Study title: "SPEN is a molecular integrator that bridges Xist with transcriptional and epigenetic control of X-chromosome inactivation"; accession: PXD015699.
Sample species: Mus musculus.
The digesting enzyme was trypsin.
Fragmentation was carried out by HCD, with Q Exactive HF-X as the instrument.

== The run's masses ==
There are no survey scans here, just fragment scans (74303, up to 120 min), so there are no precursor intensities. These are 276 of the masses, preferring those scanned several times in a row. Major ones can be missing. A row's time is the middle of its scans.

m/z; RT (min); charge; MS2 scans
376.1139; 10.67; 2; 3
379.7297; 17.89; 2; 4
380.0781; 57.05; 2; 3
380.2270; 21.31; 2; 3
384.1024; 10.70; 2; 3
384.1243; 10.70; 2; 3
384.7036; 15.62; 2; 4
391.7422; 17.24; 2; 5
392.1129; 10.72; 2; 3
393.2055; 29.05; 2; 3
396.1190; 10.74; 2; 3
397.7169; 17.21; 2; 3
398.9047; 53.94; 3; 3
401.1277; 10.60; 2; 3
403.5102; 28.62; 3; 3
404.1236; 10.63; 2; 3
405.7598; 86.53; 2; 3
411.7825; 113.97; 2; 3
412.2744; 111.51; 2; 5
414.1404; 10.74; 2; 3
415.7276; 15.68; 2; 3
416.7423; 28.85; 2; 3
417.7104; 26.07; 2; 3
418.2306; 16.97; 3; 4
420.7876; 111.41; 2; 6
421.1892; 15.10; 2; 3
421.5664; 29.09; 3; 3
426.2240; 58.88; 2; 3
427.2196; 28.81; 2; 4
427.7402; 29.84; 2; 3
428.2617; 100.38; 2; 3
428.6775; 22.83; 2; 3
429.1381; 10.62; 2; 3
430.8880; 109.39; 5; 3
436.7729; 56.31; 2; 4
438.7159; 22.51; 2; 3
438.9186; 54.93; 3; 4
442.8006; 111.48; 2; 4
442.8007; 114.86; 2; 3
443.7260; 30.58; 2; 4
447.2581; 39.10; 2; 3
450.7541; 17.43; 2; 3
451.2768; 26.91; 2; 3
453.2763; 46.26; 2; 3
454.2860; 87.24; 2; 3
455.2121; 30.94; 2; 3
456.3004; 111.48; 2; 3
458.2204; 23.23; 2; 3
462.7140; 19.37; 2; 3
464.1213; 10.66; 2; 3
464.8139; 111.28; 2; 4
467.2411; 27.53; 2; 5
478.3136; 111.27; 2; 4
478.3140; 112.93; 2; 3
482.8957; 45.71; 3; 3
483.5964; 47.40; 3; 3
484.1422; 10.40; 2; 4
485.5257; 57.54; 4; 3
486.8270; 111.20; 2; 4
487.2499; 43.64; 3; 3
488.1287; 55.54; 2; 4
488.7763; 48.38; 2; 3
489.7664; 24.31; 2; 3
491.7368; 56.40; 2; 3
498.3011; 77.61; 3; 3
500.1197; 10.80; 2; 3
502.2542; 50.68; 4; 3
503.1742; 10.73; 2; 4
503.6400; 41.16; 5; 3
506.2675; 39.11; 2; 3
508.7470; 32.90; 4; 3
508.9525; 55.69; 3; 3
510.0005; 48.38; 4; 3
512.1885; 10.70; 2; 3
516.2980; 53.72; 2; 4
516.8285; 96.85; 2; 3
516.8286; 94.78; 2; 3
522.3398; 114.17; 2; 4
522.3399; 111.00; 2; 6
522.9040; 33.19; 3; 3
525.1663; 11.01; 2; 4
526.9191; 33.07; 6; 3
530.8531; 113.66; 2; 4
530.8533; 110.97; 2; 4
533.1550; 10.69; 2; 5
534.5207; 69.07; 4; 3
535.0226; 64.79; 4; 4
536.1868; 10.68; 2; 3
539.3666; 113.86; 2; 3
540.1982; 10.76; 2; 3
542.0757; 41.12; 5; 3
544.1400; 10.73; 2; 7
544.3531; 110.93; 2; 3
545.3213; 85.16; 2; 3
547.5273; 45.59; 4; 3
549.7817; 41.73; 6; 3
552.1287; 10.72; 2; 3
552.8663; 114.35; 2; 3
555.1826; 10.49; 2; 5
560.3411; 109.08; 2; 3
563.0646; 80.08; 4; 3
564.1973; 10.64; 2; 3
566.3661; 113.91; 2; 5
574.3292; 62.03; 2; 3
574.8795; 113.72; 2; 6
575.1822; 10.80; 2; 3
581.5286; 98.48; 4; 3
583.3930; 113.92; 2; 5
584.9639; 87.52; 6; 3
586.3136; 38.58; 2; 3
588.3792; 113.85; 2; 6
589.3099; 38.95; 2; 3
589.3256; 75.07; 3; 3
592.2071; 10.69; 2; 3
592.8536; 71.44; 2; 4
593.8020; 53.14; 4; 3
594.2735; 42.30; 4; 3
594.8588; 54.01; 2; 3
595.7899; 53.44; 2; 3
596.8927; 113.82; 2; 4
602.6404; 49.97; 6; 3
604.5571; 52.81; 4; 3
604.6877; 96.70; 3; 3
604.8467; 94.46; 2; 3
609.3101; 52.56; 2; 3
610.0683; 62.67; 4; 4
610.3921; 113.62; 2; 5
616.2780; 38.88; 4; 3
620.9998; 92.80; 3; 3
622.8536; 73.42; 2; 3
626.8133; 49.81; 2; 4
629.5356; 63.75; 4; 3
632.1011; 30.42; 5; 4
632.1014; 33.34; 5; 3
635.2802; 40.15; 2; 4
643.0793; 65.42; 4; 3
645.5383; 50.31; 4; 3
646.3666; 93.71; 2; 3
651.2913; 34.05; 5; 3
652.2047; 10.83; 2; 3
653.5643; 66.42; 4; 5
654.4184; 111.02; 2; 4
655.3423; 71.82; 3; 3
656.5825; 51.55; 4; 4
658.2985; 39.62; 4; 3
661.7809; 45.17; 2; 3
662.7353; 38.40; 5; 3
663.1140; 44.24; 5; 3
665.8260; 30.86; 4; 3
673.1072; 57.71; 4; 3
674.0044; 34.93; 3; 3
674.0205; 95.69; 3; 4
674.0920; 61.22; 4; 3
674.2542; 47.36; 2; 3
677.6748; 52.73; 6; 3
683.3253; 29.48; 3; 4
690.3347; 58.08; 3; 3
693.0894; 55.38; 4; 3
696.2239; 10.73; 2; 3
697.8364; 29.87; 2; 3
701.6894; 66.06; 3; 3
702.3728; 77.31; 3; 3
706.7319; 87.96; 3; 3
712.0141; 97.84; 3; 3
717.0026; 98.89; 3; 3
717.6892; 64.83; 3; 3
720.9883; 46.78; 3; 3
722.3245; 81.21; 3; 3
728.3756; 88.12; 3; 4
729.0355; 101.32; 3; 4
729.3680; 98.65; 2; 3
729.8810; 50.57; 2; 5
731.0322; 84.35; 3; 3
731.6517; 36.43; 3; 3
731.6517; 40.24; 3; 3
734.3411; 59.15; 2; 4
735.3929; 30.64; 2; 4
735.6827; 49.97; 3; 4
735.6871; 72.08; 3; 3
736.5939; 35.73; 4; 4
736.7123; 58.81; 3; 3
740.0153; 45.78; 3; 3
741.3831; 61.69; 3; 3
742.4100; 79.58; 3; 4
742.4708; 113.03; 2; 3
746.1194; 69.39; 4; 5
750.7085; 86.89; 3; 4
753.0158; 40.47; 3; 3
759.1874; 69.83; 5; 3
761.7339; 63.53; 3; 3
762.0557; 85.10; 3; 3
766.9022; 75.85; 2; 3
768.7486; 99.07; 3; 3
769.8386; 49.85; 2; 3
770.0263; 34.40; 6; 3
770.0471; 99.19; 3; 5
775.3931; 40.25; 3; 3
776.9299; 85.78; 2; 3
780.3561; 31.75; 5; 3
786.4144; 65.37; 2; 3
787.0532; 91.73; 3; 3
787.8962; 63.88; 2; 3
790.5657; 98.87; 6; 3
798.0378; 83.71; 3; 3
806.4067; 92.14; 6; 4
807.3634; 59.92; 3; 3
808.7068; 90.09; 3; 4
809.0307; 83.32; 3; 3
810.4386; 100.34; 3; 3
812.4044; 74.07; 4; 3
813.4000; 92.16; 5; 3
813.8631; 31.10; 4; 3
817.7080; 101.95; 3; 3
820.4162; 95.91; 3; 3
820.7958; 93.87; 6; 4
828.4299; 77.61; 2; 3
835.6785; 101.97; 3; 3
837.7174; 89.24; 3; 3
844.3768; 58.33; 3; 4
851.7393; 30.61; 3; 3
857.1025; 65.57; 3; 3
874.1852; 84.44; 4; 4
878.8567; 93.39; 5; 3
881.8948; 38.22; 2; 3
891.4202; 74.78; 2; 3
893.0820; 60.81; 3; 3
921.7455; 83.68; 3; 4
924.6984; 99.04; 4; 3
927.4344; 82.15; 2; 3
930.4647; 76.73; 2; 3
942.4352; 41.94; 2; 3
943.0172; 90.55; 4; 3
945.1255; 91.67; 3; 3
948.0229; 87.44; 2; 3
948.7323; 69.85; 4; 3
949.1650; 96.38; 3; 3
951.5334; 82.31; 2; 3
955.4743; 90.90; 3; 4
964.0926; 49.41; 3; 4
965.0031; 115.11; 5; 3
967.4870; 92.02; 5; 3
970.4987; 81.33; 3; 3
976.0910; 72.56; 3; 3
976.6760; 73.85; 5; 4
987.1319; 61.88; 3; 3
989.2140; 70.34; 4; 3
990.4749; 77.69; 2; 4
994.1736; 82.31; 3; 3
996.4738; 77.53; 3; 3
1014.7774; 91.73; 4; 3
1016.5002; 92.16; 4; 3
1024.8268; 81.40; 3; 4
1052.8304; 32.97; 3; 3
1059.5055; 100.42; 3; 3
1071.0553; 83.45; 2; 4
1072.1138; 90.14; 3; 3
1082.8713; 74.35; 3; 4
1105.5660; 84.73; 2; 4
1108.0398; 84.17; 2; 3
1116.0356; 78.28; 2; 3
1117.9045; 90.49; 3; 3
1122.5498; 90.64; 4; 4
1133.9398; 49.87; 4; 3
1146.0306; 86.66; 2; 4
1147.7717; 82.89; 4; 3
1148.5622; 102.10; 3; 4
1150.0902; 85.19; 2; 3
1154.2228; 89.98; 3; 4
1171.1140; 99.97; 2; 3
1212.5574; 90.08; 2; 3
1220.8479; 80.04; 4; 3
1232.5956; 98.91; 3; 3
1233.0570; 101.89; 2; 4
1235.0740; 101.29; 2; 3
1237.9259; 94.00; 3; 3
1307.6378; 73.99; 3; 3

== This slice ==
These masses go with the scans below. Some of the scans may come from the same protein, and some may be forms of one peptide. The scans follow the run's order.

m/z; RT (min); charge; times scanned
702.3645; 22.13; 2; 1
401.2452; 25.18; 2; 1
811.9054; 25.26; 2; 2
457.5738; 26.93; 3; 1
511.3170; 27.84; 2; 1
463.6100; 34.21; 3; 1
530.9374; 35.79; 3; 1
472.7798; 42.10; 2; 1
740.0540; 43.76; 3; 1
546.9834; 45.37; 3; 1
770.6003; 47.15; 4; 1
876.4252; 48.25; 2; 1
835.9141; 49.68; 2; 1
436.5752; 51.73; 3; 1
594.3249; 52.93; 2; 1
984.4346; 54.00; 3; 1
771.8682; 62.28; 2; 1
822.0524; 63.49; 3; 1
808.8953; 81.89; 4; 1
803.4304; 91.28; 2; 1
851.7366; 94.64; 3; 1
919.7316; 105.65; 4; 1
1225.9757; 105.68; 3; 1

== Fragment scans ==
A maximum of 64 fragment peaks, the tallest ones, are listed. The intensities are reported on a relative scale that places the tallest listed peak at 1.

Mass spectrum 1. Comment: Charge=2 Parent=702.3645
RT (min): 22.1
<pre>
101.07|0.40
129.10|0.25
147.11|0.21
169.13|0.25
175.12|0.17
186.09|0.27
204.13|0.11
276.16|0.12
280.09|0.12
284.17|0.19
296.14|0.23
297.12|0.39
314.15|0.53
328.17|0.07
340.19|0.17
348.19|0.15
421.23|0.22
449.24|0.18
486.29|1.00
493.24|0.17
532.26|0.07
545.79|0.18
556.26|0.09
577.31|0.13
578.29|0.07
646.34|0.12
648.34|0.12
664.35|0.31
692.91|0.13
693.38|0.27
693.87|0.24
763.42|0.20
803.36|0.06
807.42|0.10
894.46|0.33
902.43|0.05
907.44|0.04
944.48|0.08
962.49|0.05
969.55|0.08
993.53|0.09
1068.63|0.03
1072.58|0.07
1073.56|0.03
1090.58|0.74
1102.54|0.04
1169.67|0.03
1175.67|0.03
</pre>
Rank 1: QGQPVMVSGVHHK (confidence 99%)
Protein: Lysine-specific demethylase 3A (Kdm3a, Q6PCM1)
Peak identities:
1090.58: y10
314.15: b3
101.07: a1
297.12: b3-17
894.46: y8
664.35: y6
186.09: b2
129.10: y1-18
296.14: b3-18
421.23: y3
147.11: y1
763.42: y7
284.17: y2
545.79: y10^2+
493.24: b5-17
646.34: y6-18
993.53: y9
328.17: internal-PVM
1072.58: y10-18
1102.54: b11-18
1073.56: y10-17

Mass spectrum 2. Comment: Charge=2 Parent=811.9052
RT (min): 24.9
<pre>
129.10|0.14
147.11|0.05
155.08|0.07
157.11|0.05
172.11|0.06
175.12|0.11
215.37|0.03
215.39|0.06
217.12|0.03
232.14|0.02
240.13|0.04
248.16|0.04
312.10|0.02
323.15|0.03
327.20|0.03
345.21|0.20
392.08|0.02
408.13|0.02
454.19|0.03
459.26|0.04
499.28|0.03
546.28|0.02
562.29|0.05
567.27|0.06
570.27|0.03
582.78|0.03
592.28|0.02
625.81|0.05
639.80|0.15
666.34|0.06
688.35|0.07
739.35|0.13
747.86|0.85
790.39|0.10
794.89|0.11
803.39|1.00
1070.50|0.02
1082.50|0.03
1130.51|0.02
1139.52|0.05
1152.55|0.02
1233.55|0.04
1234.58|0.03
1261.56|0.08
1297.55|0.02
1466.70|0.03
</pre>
Rank 1: RGGNRFEPYSNPTK (confidence 99%)
Protein: Heterogeneous nuclear ribonucleoprotein M (Hnrnpm, Q9D0E1)
Peak identities:
803.39: p-17^2+
345.21: y3
639.80: b11^2+
129.10: y1-18
1261.56: b11-17
147.11: y1
248.16: y2
459.26: y4
1466.70: y13
327.20: y3-18
1082.50: y9
582.78: b10^2+
546.28: y5

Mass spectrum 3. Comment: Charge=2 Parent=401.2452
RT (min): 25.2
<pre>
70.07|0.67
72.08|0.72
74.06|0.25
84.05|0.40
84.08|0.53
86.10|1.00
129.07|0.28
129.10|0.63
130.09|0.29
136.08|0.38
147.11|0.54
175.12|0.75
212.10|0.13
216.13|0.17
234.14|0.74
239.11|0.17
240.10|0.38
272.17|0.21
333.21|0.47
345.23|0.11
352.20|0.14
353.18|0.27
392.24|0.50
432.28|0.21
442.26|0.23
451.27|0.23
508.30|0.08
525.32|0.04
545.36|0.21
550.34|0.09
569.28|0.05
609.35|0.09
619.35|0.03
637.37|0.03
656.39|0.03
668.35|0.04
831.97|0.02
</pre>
Rank 1: QQLVVSK (confidence 99%)
Protein: Kelch-like protein 13 (Klhl13, Q80TF4) (or a close relative)
Peak identities:
86.10: imm(L/I)
234.14: y2
72.08: imm(V)
129.10: y1-18
147.11: y1
84.08: imm(K-17)
392.24: p-18^2+
333.21: y3
84.05: imm(Q-17)
240.10: b2-17
130.09: y1-17
353.18: b3-17
451.27: b4-18
432.28: y4
545.36: y5
239.11: b2-18
216.13: y2-18
352.20: b3-18
550.34: b5-18
637.37: b6-18
656.39: y6-17

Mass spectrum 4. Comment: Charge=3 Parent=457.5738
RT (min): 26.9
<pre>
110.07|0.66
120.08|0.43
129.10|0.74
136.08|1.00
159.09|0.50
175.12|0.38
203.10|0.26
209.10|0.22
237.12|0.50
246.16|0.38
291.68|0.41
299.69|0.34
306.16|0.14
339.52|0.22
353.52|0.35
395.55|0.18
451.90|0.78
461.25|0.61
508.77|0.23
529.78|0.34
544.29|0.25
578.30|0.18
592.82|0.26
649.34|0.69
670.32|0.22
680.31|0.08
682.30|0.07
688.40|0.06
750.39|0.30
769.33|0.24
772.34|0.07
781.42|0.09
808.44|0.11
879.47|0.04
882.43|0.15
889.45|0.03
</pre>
Rank 1: WPAHAPEGPRPR (confidence 99%)
Protein: Voltage-dependent P/Q-type calcium channel subunit alpha (Cacna1a, Q8R5M6)
Peak identities:
451.90: p-17^3+
110.07: imm(H)
159.09: imm(W)
291.68: y5^2+
175.12: y1
592.82: y11^2+
544.29: y10^2+
508.77: y9^2+
339.52: y9^3+
395.55: y11^3+
306.16: internal-PAH
808.44: y7
879.47: y8

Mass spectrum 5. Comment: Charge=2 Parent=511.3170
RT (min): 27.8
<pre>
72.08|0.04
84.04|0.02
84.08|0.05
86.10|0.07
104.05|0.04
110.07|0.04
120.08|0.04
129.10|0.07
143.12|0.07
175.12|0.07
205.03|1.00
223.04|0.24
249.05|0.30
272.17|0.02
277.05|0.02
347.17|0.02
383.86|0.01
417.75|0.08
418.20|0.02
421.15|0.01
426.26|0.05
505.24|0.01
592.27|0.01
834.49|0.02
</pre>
Rank 1: LAAGLPRAPR (confidence 60%); else something else (confidence 40%)
Protein: Voltage-dependent P/Q-type calcium channel subunit alpha (Cacna1a, Q8R5M6), if the peptide is right
Peak identities:
86.10: imm(L/I)
175.12: y1
426.26: b5
272.17: y2

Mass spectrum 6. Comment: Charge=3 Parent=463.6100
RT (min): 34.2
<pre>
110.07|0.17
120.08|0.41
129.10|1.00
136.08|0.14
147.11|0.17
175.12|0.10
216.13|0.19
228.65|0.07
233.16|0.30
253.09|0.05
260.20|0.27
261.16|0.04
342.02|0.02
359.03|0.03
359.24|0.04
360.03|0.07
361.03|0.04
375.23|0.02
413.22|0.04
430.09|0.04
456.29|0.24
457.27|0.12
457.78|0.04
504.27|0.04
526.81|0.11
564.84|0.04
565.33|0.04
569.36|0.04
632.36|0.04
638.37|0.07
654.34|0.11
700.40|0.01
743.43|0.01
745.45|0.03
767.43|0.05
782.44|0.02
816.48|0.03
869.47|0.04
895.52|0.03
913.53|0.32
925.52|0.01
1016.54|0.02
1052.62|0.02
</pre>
Rank 1: LFSKPALKEDLK (confidence 99%)
Protein: Lysine-specific demethylase 3A (Kdm3a, Q6PCM1)
Peak identities:
129.10: y1-18
120.08: imm(F)
913.53: y8
233.16: a2
260.20: y2
216.13: internal-SK
147.11: y1
457.27: y8^2+
654.34: internal-PALKED
638.37: y11^2+
261.16: b2
564.84: y10^2+
632.36: y5
504.27: y4
816.48: y7
745.45: y6
895.52: y8-18
375.23: y3

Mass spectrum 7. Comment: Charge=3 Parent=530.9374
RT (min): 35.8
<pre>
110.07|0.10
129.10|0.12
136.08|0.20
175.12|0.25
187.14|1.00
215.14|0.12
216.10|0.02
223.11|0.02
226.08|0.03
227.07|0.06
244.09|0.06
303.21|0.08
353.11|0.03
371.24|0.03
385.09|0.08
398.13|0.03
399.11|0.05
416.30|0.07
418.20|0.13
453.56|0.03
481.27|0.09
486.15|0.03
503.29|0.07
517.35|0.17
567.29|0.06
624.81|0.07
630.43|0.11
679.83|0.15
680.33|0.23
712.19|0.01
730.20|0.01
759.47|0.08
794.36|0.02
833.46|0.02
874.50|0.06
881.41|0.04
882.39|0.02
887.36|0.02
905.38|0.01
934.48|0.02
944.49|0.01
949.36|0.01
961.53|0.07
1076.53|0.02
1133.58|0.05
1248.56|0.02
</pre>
Rank 1: TIQDGDSDELTIKR (confidence 99%)
Protein: Lysine-specific demethylase 3A (Kdm3a, Q6PCM1)
Peak identities:
187.14: a2
175.12: y1
680.33: y12-17^2+
517.35: y4
679.83: y12-18^2+
215.14: b2
630.43: y5
481.27: y8^2+
759.47: y6
303.21: y2
961.53: y8
624.81: y11^2+
416.30: y3
874.50: y7
567.29: y10^2+
244.09: internal-QD
1133.58: y10
371.24: y6-18^2+
216.10: internal-QD-28

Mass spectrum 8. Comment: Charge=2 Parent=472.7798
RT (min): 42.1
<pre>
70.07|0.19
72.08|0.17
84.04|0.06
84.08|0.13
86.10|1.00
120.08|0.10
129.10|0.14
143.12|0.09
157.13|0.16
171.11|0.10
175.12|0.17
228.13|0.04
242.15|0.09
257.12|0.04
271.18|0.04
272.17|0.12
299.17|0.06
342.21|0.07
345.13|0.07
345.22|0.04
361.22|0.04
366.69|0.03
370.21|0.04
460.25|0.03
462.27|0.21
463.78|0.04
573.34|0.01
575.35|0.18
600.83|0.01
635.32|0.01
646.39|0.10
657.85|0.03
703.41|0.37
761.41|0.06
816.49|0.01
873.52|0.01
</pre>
Rank 1: AGLGAITSVR (confidence 99%)
Protein: Lysine-specific demethylase 3A (Kdm3a, Q6PCM1)
Peak identities:
86.10: imm(L/I)
703.41: y7
462.27: y4
575.35: y5
175.12: y1
72.08: imm(V)
171.11: internal-GL
646.39: y6
242.15: b3
143.12: internal-GL-28
342.21: a5
299.17: b4
370.21: b5
361.22: y3
463.78: p-18^2+
228.13: internal-GLG
271.18: a4
816.49: y8
873.52: y9

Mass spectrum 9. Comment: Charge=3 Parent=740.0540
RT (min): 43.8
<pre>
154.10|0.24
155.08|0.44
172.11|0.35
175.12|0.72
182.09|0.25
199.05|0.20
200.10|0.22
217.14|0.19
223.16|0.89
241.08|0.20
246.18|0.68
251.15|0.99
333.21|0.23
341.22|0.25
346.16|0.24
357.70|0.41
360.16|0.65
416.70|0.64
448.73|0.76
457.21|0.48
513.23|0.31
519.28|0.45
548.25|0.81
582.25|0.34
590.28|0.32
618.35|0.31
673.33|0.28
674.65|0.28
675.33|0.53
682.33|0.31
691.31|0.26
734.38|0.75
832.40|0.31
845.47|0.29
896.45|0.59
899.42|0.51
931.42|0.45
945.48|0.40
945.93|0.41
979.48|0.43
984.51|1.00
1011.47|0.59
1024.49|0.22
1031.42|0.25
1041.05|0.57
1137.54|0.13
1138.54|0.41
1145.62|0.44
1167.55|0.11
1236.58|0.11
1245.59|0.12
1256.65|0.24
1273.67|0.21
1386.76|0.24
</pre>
Rank 1: HLDESHLLQGDKNLVGSEVK (confidence 99%)
Protein: Lysine-specific demethylase 3A (Kdm3a, Q6PCM1)
Peak identities:
984.51: y18^2+
251.15: b2
223.16: a2
734.38: p-17^3+
246.18: y2
360.16: b6^2+
416.70: b7^2+
1041.05: y19^2+
519.28: y5
1145.62: y11
945.48: b8
582.25: b5
832.40: b7
618.35: y6
845.47: y8
1386.76: y13
1256.65: y12-17
1273.67: y12
1245.59: b11

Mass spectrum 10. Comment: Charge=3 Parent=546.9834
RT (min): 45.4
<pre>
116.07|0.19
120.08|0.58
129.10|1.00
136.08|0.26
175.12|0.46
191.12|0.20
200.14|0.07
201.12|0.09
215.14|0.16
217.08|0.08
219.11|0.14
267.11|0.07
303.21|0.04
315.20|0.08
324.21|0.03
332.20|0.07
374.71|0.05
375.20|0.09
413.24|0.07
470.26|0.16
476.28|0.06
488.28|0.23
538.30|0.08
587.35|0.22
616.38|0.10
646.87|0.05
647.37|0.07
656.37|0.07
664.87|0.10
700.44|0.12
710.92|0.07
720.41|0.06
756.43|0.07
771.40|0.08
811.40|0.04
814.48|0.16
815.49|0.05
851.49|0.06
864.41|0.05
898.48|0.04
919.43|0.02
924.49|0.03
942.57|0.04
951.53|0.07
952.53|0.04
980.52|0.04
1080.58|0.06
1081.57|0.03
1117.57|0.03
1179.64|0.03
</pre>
Rank 1: KAFLVEHNLVLAER (confidence 99%)
Protein: Lysine-specific demethylase 3A (Kdm3a, Q6PCM1)
Peak identities:
120.08: imm(F)
175.12: y1
488.28: y4
587.35: y5
191.12: internal-AF-28
814.48: y7
470.26: b8^2+
219.11: internal-AF
700.44: y6
375.20: y3
200.14: b2
647.37: y11^2+ isotope
413.24: b7^2+
332.20: internal-AFL
267.11: internal-EH
951.53: y8
720.41: y12^2+
1080.58: y9
476.28: y8^2+
646.87: y11^2+
1179.64: y10

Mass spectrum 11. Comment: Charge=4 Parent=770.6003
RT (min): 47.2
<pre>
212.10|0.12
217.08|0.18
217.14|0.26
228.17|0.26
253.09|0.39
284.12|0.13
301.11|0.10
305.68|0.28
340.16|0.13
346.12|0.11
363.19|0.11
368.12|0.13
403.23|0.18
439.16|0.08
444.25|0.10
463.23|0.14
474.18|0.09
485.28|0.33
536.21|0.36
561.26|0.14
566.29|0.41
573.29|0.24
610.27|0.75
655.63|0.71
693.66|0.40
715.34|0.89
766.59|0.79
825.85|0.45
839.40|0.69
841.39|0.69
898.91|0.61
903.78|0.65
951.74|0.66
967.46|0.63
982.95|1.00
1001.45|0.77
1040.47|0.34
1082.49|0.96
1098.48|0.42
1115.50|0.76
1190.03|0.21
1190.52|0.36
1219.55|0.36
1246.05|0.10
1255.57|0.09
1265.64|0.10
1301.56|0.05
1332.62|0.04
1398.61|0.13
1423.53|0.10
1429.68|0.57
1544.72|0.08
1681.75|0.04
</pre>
Rank 1: KVSEEQGQDNPADHDPIHDQSWYLDR (confidence 99%)
Protein: Lysine-specific demethylase 3A (Kdm3a, Q6PCM1)
Peak identities:
982.95: y16^2+
1082.49: y8
715.34: y11^2+
1001.45: b9
1115.50: b10
610.27: y9^2+
655.63: y16^3+
841.39: y13^2+
839.40: y6
967.46: y7
898.91: y14^2+
1429.68: y11
825.85: b15^2+
1098.48: b10-17
566.29: y4
253.09: internal-DH
536.21: internal-PADHD
1190.52: y20^2+ isotope
1219.55: y9
228.17: b2
573.29: b5
1190.03: y20^2+
403.23: y3
217.08: internal-SE
561.26: y13^3+
463.23: internal-WYL
284.12: internal-PAD
368.12: internal-DHD
1398.61: b13
212.10: internal-NP
346.12: internal-SEE
301.11: internal-GQD
444.25: b4
474.18: internal-SEEQ
439.16: internal-ADHD
1544.72: y12
1681.75: y13

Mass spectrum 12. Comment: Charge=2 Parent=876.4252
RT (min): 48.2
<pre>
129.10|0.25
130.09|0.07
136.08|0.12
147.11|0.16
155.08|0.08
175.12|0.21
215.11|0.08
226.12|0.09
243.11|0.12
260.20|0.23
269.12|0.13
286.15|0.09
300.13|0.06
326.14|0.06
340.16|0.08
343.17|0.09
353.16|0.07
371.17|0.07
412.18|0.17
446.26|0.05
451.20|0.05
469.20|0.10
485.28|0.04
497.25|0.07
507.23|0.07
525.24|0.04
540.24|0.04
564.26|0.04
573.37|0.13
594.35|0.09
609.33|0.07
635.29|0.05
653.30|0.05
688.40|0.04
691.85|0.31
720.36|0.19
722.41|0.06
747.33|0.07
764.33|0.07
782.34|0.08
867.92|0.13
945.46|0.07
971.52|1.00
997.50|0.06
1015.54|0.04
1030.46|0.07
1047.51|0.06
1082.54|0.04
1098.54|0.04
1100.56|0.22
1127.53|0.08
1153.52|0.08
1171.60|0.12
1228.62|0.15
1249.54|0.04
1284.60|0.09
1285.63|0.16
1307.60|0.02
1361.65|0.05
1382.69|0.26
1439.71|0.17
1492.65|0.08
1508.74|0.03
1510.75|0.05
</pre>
Rank 1: DKFNECGHVLYADIK (confidence 99%)
Protein: Heterogeneous nuclear ribonucleoprotein M (Hnrnpm, Q9D0E1)
Peak identities:
129.10: y1-18
260.20: y2
1100.56: y10-18
147.11: y1
867.92: p-17^2+
136.08: imm(Y)
226.12: b2-18
1492.65: b13
1030.46: b9
130.09: y1-17
609.33: y5
722.41: y6
1361.65: y12
446.26: y4
1015.54: y9
1508.74: y13

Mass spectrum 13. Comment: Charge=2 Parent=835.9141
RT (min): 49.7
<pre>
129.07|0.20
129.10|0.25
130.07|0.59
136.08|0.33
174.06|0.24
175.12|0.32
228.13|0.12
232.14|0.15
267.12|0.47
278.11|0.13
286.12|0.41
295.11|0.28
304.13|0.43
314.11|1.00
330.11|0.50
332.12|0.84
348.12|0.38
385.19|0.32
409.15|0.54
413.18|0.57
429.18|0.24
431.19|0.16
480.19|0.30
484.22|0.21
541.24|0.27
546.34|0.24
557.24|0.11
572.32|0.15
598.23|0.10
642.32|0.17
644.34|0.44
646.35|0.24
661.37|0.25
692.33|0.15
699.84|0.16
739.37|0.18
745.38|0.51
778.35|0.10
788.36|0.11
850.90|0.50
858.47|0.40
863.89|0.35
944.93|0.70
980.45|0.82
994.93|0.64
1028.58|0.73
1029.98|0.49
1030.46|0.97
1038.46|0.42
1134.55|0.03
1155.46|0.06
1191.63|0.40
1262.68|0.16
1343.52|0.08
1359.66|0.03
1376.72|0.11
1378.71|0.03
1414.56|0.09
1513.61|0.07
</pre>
Rank 1: MYNAYGLITPEDRK (confidence 99%)
Protein: Lysine-specific demethylase 3A (Kdm3a, Q6PCM1)
Peak identities:
1028.58: y9
409.15: b3
745.38: y6
267.12: a2
644.34: y5
858.47: y7
1191.63: y10
136.08: imm(Y)
480.19: b4
295.11: b2
129.10: y1-18
1262.68: y11
1376.72: y12

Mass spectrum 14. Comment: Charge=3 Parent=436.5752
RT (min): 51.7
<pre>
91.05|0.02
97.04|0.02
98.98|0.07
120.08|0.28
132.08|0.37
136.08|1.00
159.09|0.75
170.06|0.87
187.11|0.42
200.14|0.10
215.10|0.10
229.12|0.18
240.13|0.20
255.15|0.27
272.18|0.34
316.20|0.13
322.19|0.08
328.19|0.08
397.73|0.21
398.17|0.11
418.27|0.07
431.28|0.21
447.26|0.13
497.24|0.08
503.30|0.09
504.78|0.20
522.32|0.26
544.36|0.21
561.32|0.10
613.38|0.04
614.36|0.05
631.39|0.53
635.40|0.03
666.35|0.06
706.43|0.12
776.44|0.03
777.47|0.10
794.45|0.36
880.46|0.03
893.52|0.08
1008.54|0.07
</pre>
Rank 1: WIDVYSLQRK (confidence 99%)
Protein: Lysine-specific demethylase 3A (Kdm3a, Q6PCM1)
Peak identities:
136.08: imm(Y)
159.09: imm(W)
631.39: y5
187.11: internal-DV-28
794.45: y6
272.18: a2
397.73: y6^2+
431.28: y3
544.36: y4
504.78: y8^2+
229.12: internal-ID
447.26: y7^2+
316.20: y5^2+
215.10: internal-DV
561.32: y9^2+
893.52: y7
328.19: internal-IDV
1008.54: y8
614.36: y5-17
613.38: y5-18
776.44: y6-18

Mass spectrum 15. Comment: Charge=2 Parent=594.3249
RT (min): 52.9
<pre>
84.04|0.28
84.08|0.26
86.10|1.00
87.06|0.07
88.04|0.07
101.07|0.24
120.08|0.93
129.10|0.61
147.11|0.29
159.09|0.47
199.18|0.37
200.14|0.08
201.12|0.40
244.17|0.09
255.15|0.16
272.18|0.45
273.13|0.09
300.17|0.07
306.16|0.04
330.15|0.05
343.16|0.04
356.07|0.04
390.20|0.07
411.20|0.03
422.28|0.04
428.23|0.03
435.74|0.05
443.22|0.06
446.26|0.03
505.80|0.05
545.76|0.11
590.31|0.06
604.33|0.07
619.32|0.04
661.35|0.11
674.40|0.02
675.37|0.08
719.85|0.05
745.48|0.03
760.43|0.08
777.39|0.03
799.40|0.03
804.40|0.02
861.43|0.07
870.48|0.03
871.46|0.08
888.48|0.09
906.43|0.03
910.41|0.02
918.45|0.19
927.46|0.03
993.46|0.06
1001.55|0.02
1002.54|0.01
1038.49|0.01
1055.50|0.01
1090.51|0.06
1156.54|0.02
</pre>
Rank 1: WIQVASLNEK (confidence 99%)
Protein: Kelch-like protein 13 (Klhl13, Q80TF4)
Peak identities:
86.10: imm(L/I)
129.10: y1-18
159.09: imm(W)
272.18: a2
147.11: y1
84.04: imm(E-18)
84.08: imm(K-17)
101.07: imm(Q)
661.35: y6
888.48: y8
871.46: y8-17
760.43: y7
300.17: b2
390.20: y3
87.06: imm(N)
590.31: y5
435.74: y8-18^2+
428.23: b3
411.20: b3-17
870.48: y8-18
1001.55: y9

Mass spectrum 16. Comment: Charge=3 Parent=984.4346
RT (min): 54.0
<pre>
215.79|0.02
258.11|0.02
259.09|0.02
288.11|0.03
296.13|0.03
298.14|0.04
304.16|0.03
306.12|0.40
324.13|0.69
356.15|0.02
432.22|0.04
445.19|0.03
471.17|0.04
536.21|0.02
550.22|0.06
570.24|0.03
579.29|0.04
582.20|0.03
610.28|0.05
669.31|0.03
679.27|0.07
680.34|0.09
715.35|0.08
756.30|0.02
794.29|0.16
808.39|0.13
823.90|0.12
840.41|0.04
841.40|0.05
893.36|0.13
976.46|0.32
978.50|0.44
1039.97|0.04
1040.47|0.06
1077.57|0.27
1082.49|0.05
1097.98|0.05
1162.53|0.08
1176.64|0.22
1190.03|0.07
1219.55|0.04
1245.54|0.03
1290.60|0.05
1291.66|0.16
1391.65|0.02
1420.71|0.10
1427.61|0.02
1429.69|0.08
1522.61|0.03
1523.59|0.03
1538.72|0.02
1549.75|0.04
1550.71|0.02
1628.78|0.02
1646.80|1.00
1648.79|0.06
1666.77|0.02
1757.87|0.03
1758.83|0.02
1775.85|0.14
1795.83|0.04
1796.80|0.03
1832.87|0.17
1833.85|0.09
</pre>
Against scan 11, this peptide measures about 128.09 Da lighter. Shared peaks include scan 11's y8, y9, y9^2+, y11, y11^2+, y13^2+ and y20^2+. Shifted by that mass: that scan's b5 to 445.19 (b4 here).
Rank 1: VSEEQGQDNPADHDPIHDQSWYLDR (confidence 90%)
Protein: Lysine-specific demethylase 3A (Kdm3a, Q6PCM1)
Peak identities:
715.35: y11^2+
1429.69: y11
1190.03: y20^2+
1040.47: y17^2+ isotope
841.40: y13^2+
1082.49: y8
610.28: y9^2+
1219.55: y9
1039.97: y17^2+
298.14: b3-18
1796.80: y14
1245.54: y21-17^2+
1522.61: b14
445.19: b4

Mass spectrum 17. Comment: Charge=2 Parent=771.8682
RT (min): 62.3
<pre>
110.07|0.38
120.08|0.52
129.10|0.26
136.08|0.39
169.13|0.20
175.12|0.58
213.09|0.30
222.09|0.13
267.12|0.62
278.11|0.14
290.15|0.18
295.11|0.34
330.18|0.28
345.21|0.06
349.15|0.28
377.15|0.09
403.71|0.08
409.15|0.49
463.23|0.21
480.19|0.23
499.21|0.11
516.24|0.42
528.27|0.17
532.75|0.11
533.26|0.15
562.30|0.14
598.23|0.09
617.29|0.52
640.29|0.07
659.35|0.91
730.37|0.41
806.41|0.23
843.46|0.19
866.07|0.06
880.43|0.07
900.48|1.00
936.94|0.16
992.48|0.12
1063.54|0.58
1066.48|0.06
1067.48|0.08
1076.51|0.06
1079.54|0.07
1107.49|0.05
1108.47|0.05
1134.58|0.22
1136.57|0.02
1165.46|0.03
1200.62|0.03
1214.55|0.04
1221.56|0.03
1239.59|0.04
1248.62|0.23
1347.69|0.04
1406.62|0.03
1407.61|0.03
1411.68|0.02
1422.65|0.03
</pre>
Against scan 13, the neutral mass is about 128.09 Da lighter. Shared peaks include scan 13's b2, b3 and b4. Shifted by that mass: that scan's y5 to 516.24 (y4 here), y6 to 617.29 (y5 here), y7 to 730.37 (y6 here), y9 to 900.48 (y8 here), y10 to 1063.54 (y9 here).
Rank 1: MYNAYGLITPEDR (confidence 99%)
Protein: Lysine-specific demethylase 3A (Kdm3a, Q6PCM1)
Peak identities:
900.48: y8
267.12: a2
175.12: y1
1063.54: y9
617.29: y5
409.15: b3
516.24: y4
730.37: y6
136.08: imm(Y)
295.11: b2
349.15: internal-YNA
480.19: b4
1248.62: y11
1134.58: y10
843.46: y7
290.15: y2
278.11: internal-YN
499.21: y4-17
1411.68: y12

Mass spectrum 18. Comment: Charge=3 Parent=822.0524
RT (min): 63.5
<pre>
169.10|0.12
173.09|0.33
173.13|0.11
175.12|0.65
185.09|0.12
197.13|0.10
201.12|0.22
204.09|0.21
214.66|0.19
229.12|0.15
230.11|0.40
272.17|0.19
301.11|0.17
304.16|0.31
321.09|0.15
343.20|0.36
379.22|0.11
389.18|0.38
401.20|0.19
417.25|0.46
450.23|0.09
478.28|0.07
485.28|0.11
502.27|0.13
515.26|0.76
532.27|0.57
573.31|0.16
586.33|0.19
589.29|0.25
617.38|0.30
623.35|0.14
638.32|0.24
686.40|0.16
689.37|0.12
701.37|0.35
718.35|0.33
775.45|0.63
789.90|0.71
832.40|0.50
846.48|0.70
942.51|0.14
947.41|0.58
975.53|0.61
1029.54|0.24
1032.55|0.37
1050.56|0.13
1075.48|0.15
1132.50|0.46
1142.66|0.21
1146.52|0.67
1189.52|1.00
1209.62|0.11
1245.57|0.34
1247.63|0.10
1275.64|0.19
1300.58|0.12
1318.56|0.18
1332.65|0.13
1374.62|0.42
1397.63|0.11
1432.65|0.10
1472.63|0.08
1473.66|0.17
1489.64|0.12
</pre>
Rank 1: RFLSLSAAEGNEGGQDNWDLER (confidence 99%)
Protein: Lysine-specific demethylase 3A (Kdm3a, Q6PCM1)
Peak identities:
1189.52: y10
846.48: b8
175.12: y1
775.45: b7
975.53: b9
532.27: y4
832.40: y6
417.25: y3
1132.50: y9
230.11: internal-SAA
1032.55: b10
343.20: internal-LSAA
718.35: y5
304.16: y2
617.38: b5
638.32: b12^2+
201.12: internal-LS
1275.64: b12
1318.56: y11
301.11: internal-EGN
686.40: b6-18
1075.48: y8
229.12: internal-DL
1332.65: b13
1489.64: y13
173.13: internal-LS-28
379.22: b7-18^2+
1472.63: y13-17

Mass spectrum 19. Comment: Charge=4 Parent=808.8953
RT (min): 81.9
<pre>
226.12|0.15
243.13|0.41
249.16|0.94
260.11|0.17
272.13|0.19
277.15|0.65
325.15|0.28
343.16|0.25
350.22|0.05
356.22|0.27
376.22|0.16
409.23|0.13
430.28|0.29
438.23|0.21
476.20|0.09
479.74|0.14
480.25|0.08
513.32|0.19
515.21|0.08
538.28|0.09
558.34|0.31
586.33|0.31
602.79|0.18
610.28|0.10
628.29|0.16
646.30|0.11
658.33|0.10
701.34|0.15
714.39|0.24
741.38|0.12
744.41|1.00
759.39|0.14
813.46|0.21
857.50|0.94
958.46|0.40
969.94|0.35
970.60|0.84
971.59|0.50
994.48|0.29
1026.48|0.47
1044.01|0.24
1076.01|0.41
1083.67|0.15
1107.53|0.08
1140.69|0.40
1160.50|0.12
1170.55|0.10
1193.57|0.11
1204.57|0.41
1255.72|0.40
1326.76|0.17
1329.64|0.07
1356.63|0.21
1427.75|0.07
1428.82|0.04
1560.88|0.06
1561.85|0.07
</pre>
Rank 1: YILANIGDHFCQMVISEKEAMSTIEPHR (confidence 60%); else something else (confidence 40%)
Protein: Lysine-specific demethylase 3A (Kdm3a, Q6PCM1), if the peptide is right
Peak identities:
249.16: a2
277.15: b2
409.23: y3
1170.55: y10
538.28: y4
Another precursor seems to contribute: TSTADGLLLWQGVVR, 2+, precursor 808.44. Ions: y4 430.28, b5 476.20, y5 558.34, b7 646.30, y6 744.41, b8 759.39, y7 857.50, y9 1083.67, y10 1140.69, y11 1255.72, y12 1326.76

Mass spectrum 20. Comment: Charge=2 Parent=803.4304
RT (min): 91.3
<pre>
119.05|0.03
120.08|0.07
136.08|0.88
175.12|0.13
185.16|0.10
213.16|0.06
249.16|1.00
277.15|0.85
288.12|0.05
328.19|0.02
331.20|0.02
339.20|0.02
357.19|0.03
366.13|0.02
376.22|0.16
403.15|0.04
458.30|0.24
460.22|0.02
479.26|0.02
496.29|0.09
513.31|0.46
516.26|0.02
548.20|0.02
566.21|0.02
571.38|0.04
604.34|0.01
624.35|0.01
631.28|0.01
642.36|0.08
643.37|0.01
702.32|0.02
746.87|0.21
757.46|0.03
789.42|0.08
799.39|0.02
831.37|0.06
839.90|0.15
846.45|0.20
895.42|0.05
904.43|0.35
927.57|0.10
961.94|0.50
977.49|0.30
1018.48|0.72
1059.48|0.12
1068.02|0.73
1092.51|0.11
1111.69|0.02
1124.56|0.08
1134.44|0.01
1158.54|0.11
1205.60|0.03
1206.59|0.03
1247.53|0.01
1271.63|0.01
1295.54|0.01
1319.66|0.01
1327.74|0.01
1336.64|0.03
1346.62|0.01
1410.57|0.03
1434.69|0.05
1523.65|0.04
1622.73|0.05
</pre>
Rank 1: YDSEAIGLWLPLTK (confidence 99%)
Protein: Lysine-specific demethylase 3A (Kdm3a, Q6PCM1)
Peak identities:
136.08: imm(Y)
458.30: y4
927.57: y8
571.38: y5
757.46: y6
1111.69: y10
566.21: b5
366.13: b3
548.20: b5-18

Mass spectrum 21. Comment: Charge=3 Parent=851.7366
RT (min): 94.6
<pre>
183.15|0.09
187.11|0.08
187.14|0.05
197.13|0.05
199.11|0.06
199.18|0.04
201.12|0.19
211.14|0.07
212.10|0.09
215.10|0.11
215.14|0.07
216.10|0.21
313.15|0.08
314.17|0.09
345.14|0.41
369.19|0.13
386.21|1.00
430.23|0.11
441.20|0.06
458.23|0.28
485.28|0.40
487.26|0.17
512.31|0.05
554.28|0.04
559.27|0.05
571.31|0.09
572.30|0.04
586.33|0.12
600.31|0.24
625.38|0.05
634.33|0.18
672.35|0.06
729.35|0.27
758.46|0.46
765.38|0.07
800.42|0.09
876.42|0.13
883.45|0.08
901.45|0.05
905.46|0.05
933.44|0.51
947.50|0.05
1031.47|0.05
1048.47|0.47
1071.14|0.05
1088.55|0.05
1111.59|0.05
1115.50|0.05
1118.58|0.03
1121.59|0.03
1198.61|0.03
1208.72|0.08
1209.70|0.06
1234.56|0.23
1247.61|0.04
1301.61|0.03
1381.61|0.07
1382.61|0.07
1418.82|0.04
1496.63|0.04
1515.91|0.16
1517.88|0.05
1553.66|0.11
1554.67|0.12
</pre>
Rank 1: TNEIITGATVGDFWDGFEDVPNR (confidence 99%)
Protein: Lysine-specific demethylase 3A (Kdm3a, Q6PCM1)
Peak identities:
386.21: y3
933.44: y8
1048.47: y9
345.14: b3
485.28: y4
458.23: b4
729.35: y6
600.31: y5
1234.56: y10
216.10: b2
201.12: internal-TV
369.19: y3-17
876.42: y7
1554.67: y13 isotope
1553.66: y13
215.10: internal-DV
430.23: a4
571.31: b5
212.10: internal-PN
800.42: b8
883.45: b9-18
187.11: internal-DV-28
215.14: internal-IT
1382.61: y11 isotope
1381.61: y11
441.20: b4-17
672.35: b6
197.13: internal-VP
187.14: internal-IT-28
554.28: b5-17
1496.63: y12

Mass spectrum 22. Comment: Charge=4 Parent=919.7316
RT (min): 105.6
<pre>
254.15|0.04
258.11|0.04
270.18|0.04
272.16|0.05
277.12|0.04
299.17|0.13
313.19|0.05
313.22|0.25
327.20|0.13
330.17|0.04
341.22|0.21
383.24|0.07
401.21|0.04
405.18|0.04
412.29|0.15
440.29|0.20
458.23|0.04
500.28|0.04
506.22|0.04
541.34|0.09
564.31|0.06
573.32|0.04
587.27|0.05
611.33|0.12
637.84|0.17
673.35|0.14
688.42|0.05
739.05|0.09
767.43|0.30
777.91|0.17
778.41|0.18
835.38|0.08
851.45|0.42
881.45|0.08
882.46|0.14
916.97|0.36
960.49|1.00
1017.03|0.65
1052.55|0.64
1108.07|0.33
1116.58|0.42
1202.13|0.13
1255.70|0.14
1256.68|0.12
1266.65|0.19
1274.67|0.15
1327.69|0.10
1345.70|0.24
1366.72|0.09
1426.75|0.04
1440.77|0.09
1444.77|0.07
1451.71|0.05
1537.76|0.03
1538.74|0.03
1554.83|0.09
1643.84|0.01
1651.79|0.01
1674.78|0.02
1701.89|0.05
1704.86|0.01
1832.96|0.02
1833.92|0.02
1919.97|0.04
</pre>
Rank 1: GIGIVTFEQSIEAVQAISMFNGQLLFDRPMHVK (confidence 99%)
Protein: Heterogeneous nuclear ribonucleoprotein M (Hnrnpm, Q9D0E1)
Peak identities:
960.49: y16^2+
1017.03: y17^2+
1052.55: y18^2+
851.45: y14^2+
1116.58: y19^2+
916.97: y15^2+
1108.07: y19-17^2+
767.43: y6
313.22: a4
1345.70: b13
341.22: b4
440.29: b5
778.41: y13^2+ isotope
777.91: y13^2+
412.29: a5
1274.67: b12
882.46: y7
1255.70: y10
299.17: internal-AVQ
611.33: y5
1327.69: b13-18
1366.72: y11-17
1440.77: y12
1554.83: y13
541.34: b6
1444.77: b14
383.24: y3
313.19: internal-QAI
1701.89: y14
272.16: internal-AIS
1919.97: y16
1426.75: b14-18
277.12: internal-FE
506.22: internal-TFEQ
458.23: internal-EQSI
401.21: internal-SIEA
330.17: internal-SIE
254.15: internal-AIS-18
270.18: internal-GIV
405.18: internal-FEQ
1832.96: y15
1643.84: b16

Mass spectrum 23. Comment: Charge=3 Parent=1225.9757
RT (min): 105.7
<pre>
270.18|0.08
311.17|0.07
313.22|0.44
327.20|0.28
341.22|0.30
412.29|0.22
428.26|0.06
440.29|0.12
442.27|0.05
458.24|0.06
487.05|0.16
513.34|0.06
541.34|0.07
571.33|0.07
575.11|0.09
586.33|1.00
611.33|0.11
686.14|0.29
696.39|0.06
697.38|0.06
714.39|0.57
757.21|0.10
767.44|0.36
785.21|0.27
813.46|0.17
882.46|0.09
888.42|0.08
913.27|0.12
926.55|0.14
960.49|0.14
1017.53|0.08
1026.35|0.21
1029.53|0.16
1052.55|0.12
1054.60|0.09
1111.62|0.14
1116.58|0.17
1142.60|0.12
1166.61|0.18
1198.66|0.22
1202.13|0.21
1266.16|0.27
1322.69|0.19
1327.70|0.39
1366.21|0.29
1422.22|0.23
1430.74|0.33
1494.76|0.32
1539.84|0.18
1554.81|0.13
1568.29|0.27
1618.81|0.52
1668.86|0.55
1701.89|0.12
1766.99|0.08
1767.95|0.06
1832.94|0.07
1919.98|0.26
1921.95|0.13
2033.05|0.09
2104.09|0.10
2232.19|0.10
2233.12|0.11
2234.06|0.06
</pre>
The same neutral mass as scan 22, in a different charge state and at about the same time. Recurring here: scan 22's y7, y13, y14, y15, y16, y16^2+, y18^2+ and y19^2+.
Rank 1: GIGIVTFEQSIEAVQAISMFNGQLLFDRPMHVK (confidence 99%)
Protein: Heterogeneous nuclear ribonucleoprotein M (Hnrnpm, Q9D0E1)
Peak identities:
1618.81: y28^2+
313.22: a4
1327.70: b13-18
767.44: y6
1494.76: y26^2+
341.22: b4
1366.21: y24^2+
1266.16: y22^2+
1568.29: y27^2+
1919.98: y16
412.29: a5
1322.69: y23^2+
1116.58: y19^2+
1029.53: y8
960.49: y16^2+
1554.81: y13
1142.60: y9
440.29: b5
1701.89: y14
1052.55: y18^2+
611.33: y5
2104.09: y18
2033.05: y17
882.46: y7
270.18: internal-GIV
1832.94: y15
541.34: b6
513.34: a6

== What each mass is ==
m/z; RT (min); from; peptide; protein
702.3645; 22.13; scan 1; QGQPVMVSGVHHK; Kdm3a
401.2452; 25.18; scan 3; QQLVVSK; Klhl13 (or a close relative)
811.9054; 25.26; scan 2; RGGNRFEPYSNPTK; Hnrnpm
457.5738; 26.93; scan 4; WPAHAPEGPRPR; Cacna1a
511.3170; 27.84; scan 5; LAAGLPRAPR (uncertain); Cacna1a, if the peptide is right
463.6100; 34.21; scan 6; LFSKPALKEDLK; Kdm3a
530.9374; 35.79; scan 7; TIQDGDSDELTIKR; Kdm3a
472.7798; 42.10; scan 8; AGLGAITSVR; Kdm3a
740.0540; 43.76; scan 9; HLDESHLLQGDKNLVGSEVK; Kdm3a
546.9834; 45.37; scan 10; KAFLVEHNLVLAER; Kdm3a
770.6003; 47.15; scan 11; KVSEEQGQDNPADHDPIHDQSWYLDR; Kdm3a
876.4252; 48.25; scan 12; DKFNECGHVLYADIK; Hnrnpm
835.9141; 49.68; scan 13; MYNAYGLITPEDRK; Kdm3a
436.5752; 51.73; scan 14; WIDVYSLQRK; Kdm3a
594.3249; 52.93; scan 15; WIQVASLNEK; Klhl13
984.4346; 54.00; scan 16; VSEEQGQDNPADHDPIHDQSWYLDR; Kdm3a
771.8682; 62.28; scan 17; MYNAYGLITPEDR; Kdm3a
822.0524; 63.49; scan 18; RFLSLSAAEGNEGGQDNWDLER; Kdm3a
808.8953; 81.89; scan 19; YILANIGDHFCQMVISEKEAMSTIEPHR (uncertain); Kdm3a, if the peptide is right
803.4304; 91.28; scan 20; YDSEAIGLWLPLTK; Kdm3a
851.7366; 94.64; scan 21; TNEIITGATVGDFWDGFEDVPNR; Kdm3a
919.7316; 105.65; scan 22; GIGIVTFEQSIEAVQAISMFNGQLLFDRPMHVK; Hnrnpm
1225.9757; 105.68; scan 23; GIGIVTFEQSIEAVQAISMFNGQLLFDRPMHVK; Hnrnpm

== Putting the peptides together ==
- Scans 1, 6, 7, 8, 9, 10, 11, 13, 14, 16, 17, 18, 20 and 21: 14 peptides of Lysine-specific demethylase 3A (Kdm3a, Q6PCM1). These scans cover residues 16-37, 77-99, 123-132, 177-196, 595-608, 760-771, 972-984, 1011-1033, 1102-1115, 1151-1164 and 1193-1218 of its 1323 residues. Scan 19 may belong here too.
- Scans 2, 12, 22 and 23: 3 peptides of Heterogeneous nuclear ribonucleoprotein M (Hnrnpm, Q9D0E1). These scans cover residues 55-68, 244-276 and 670-684 of its 729 residues.
- Scans 3 and 15: 2 peptides of Kelch-like protein 13 (Klhl13, Q80TF4). These scans cover residues 350-356 and 420-429 of its 654 residues. 1 of the peptides could also come from a close relative.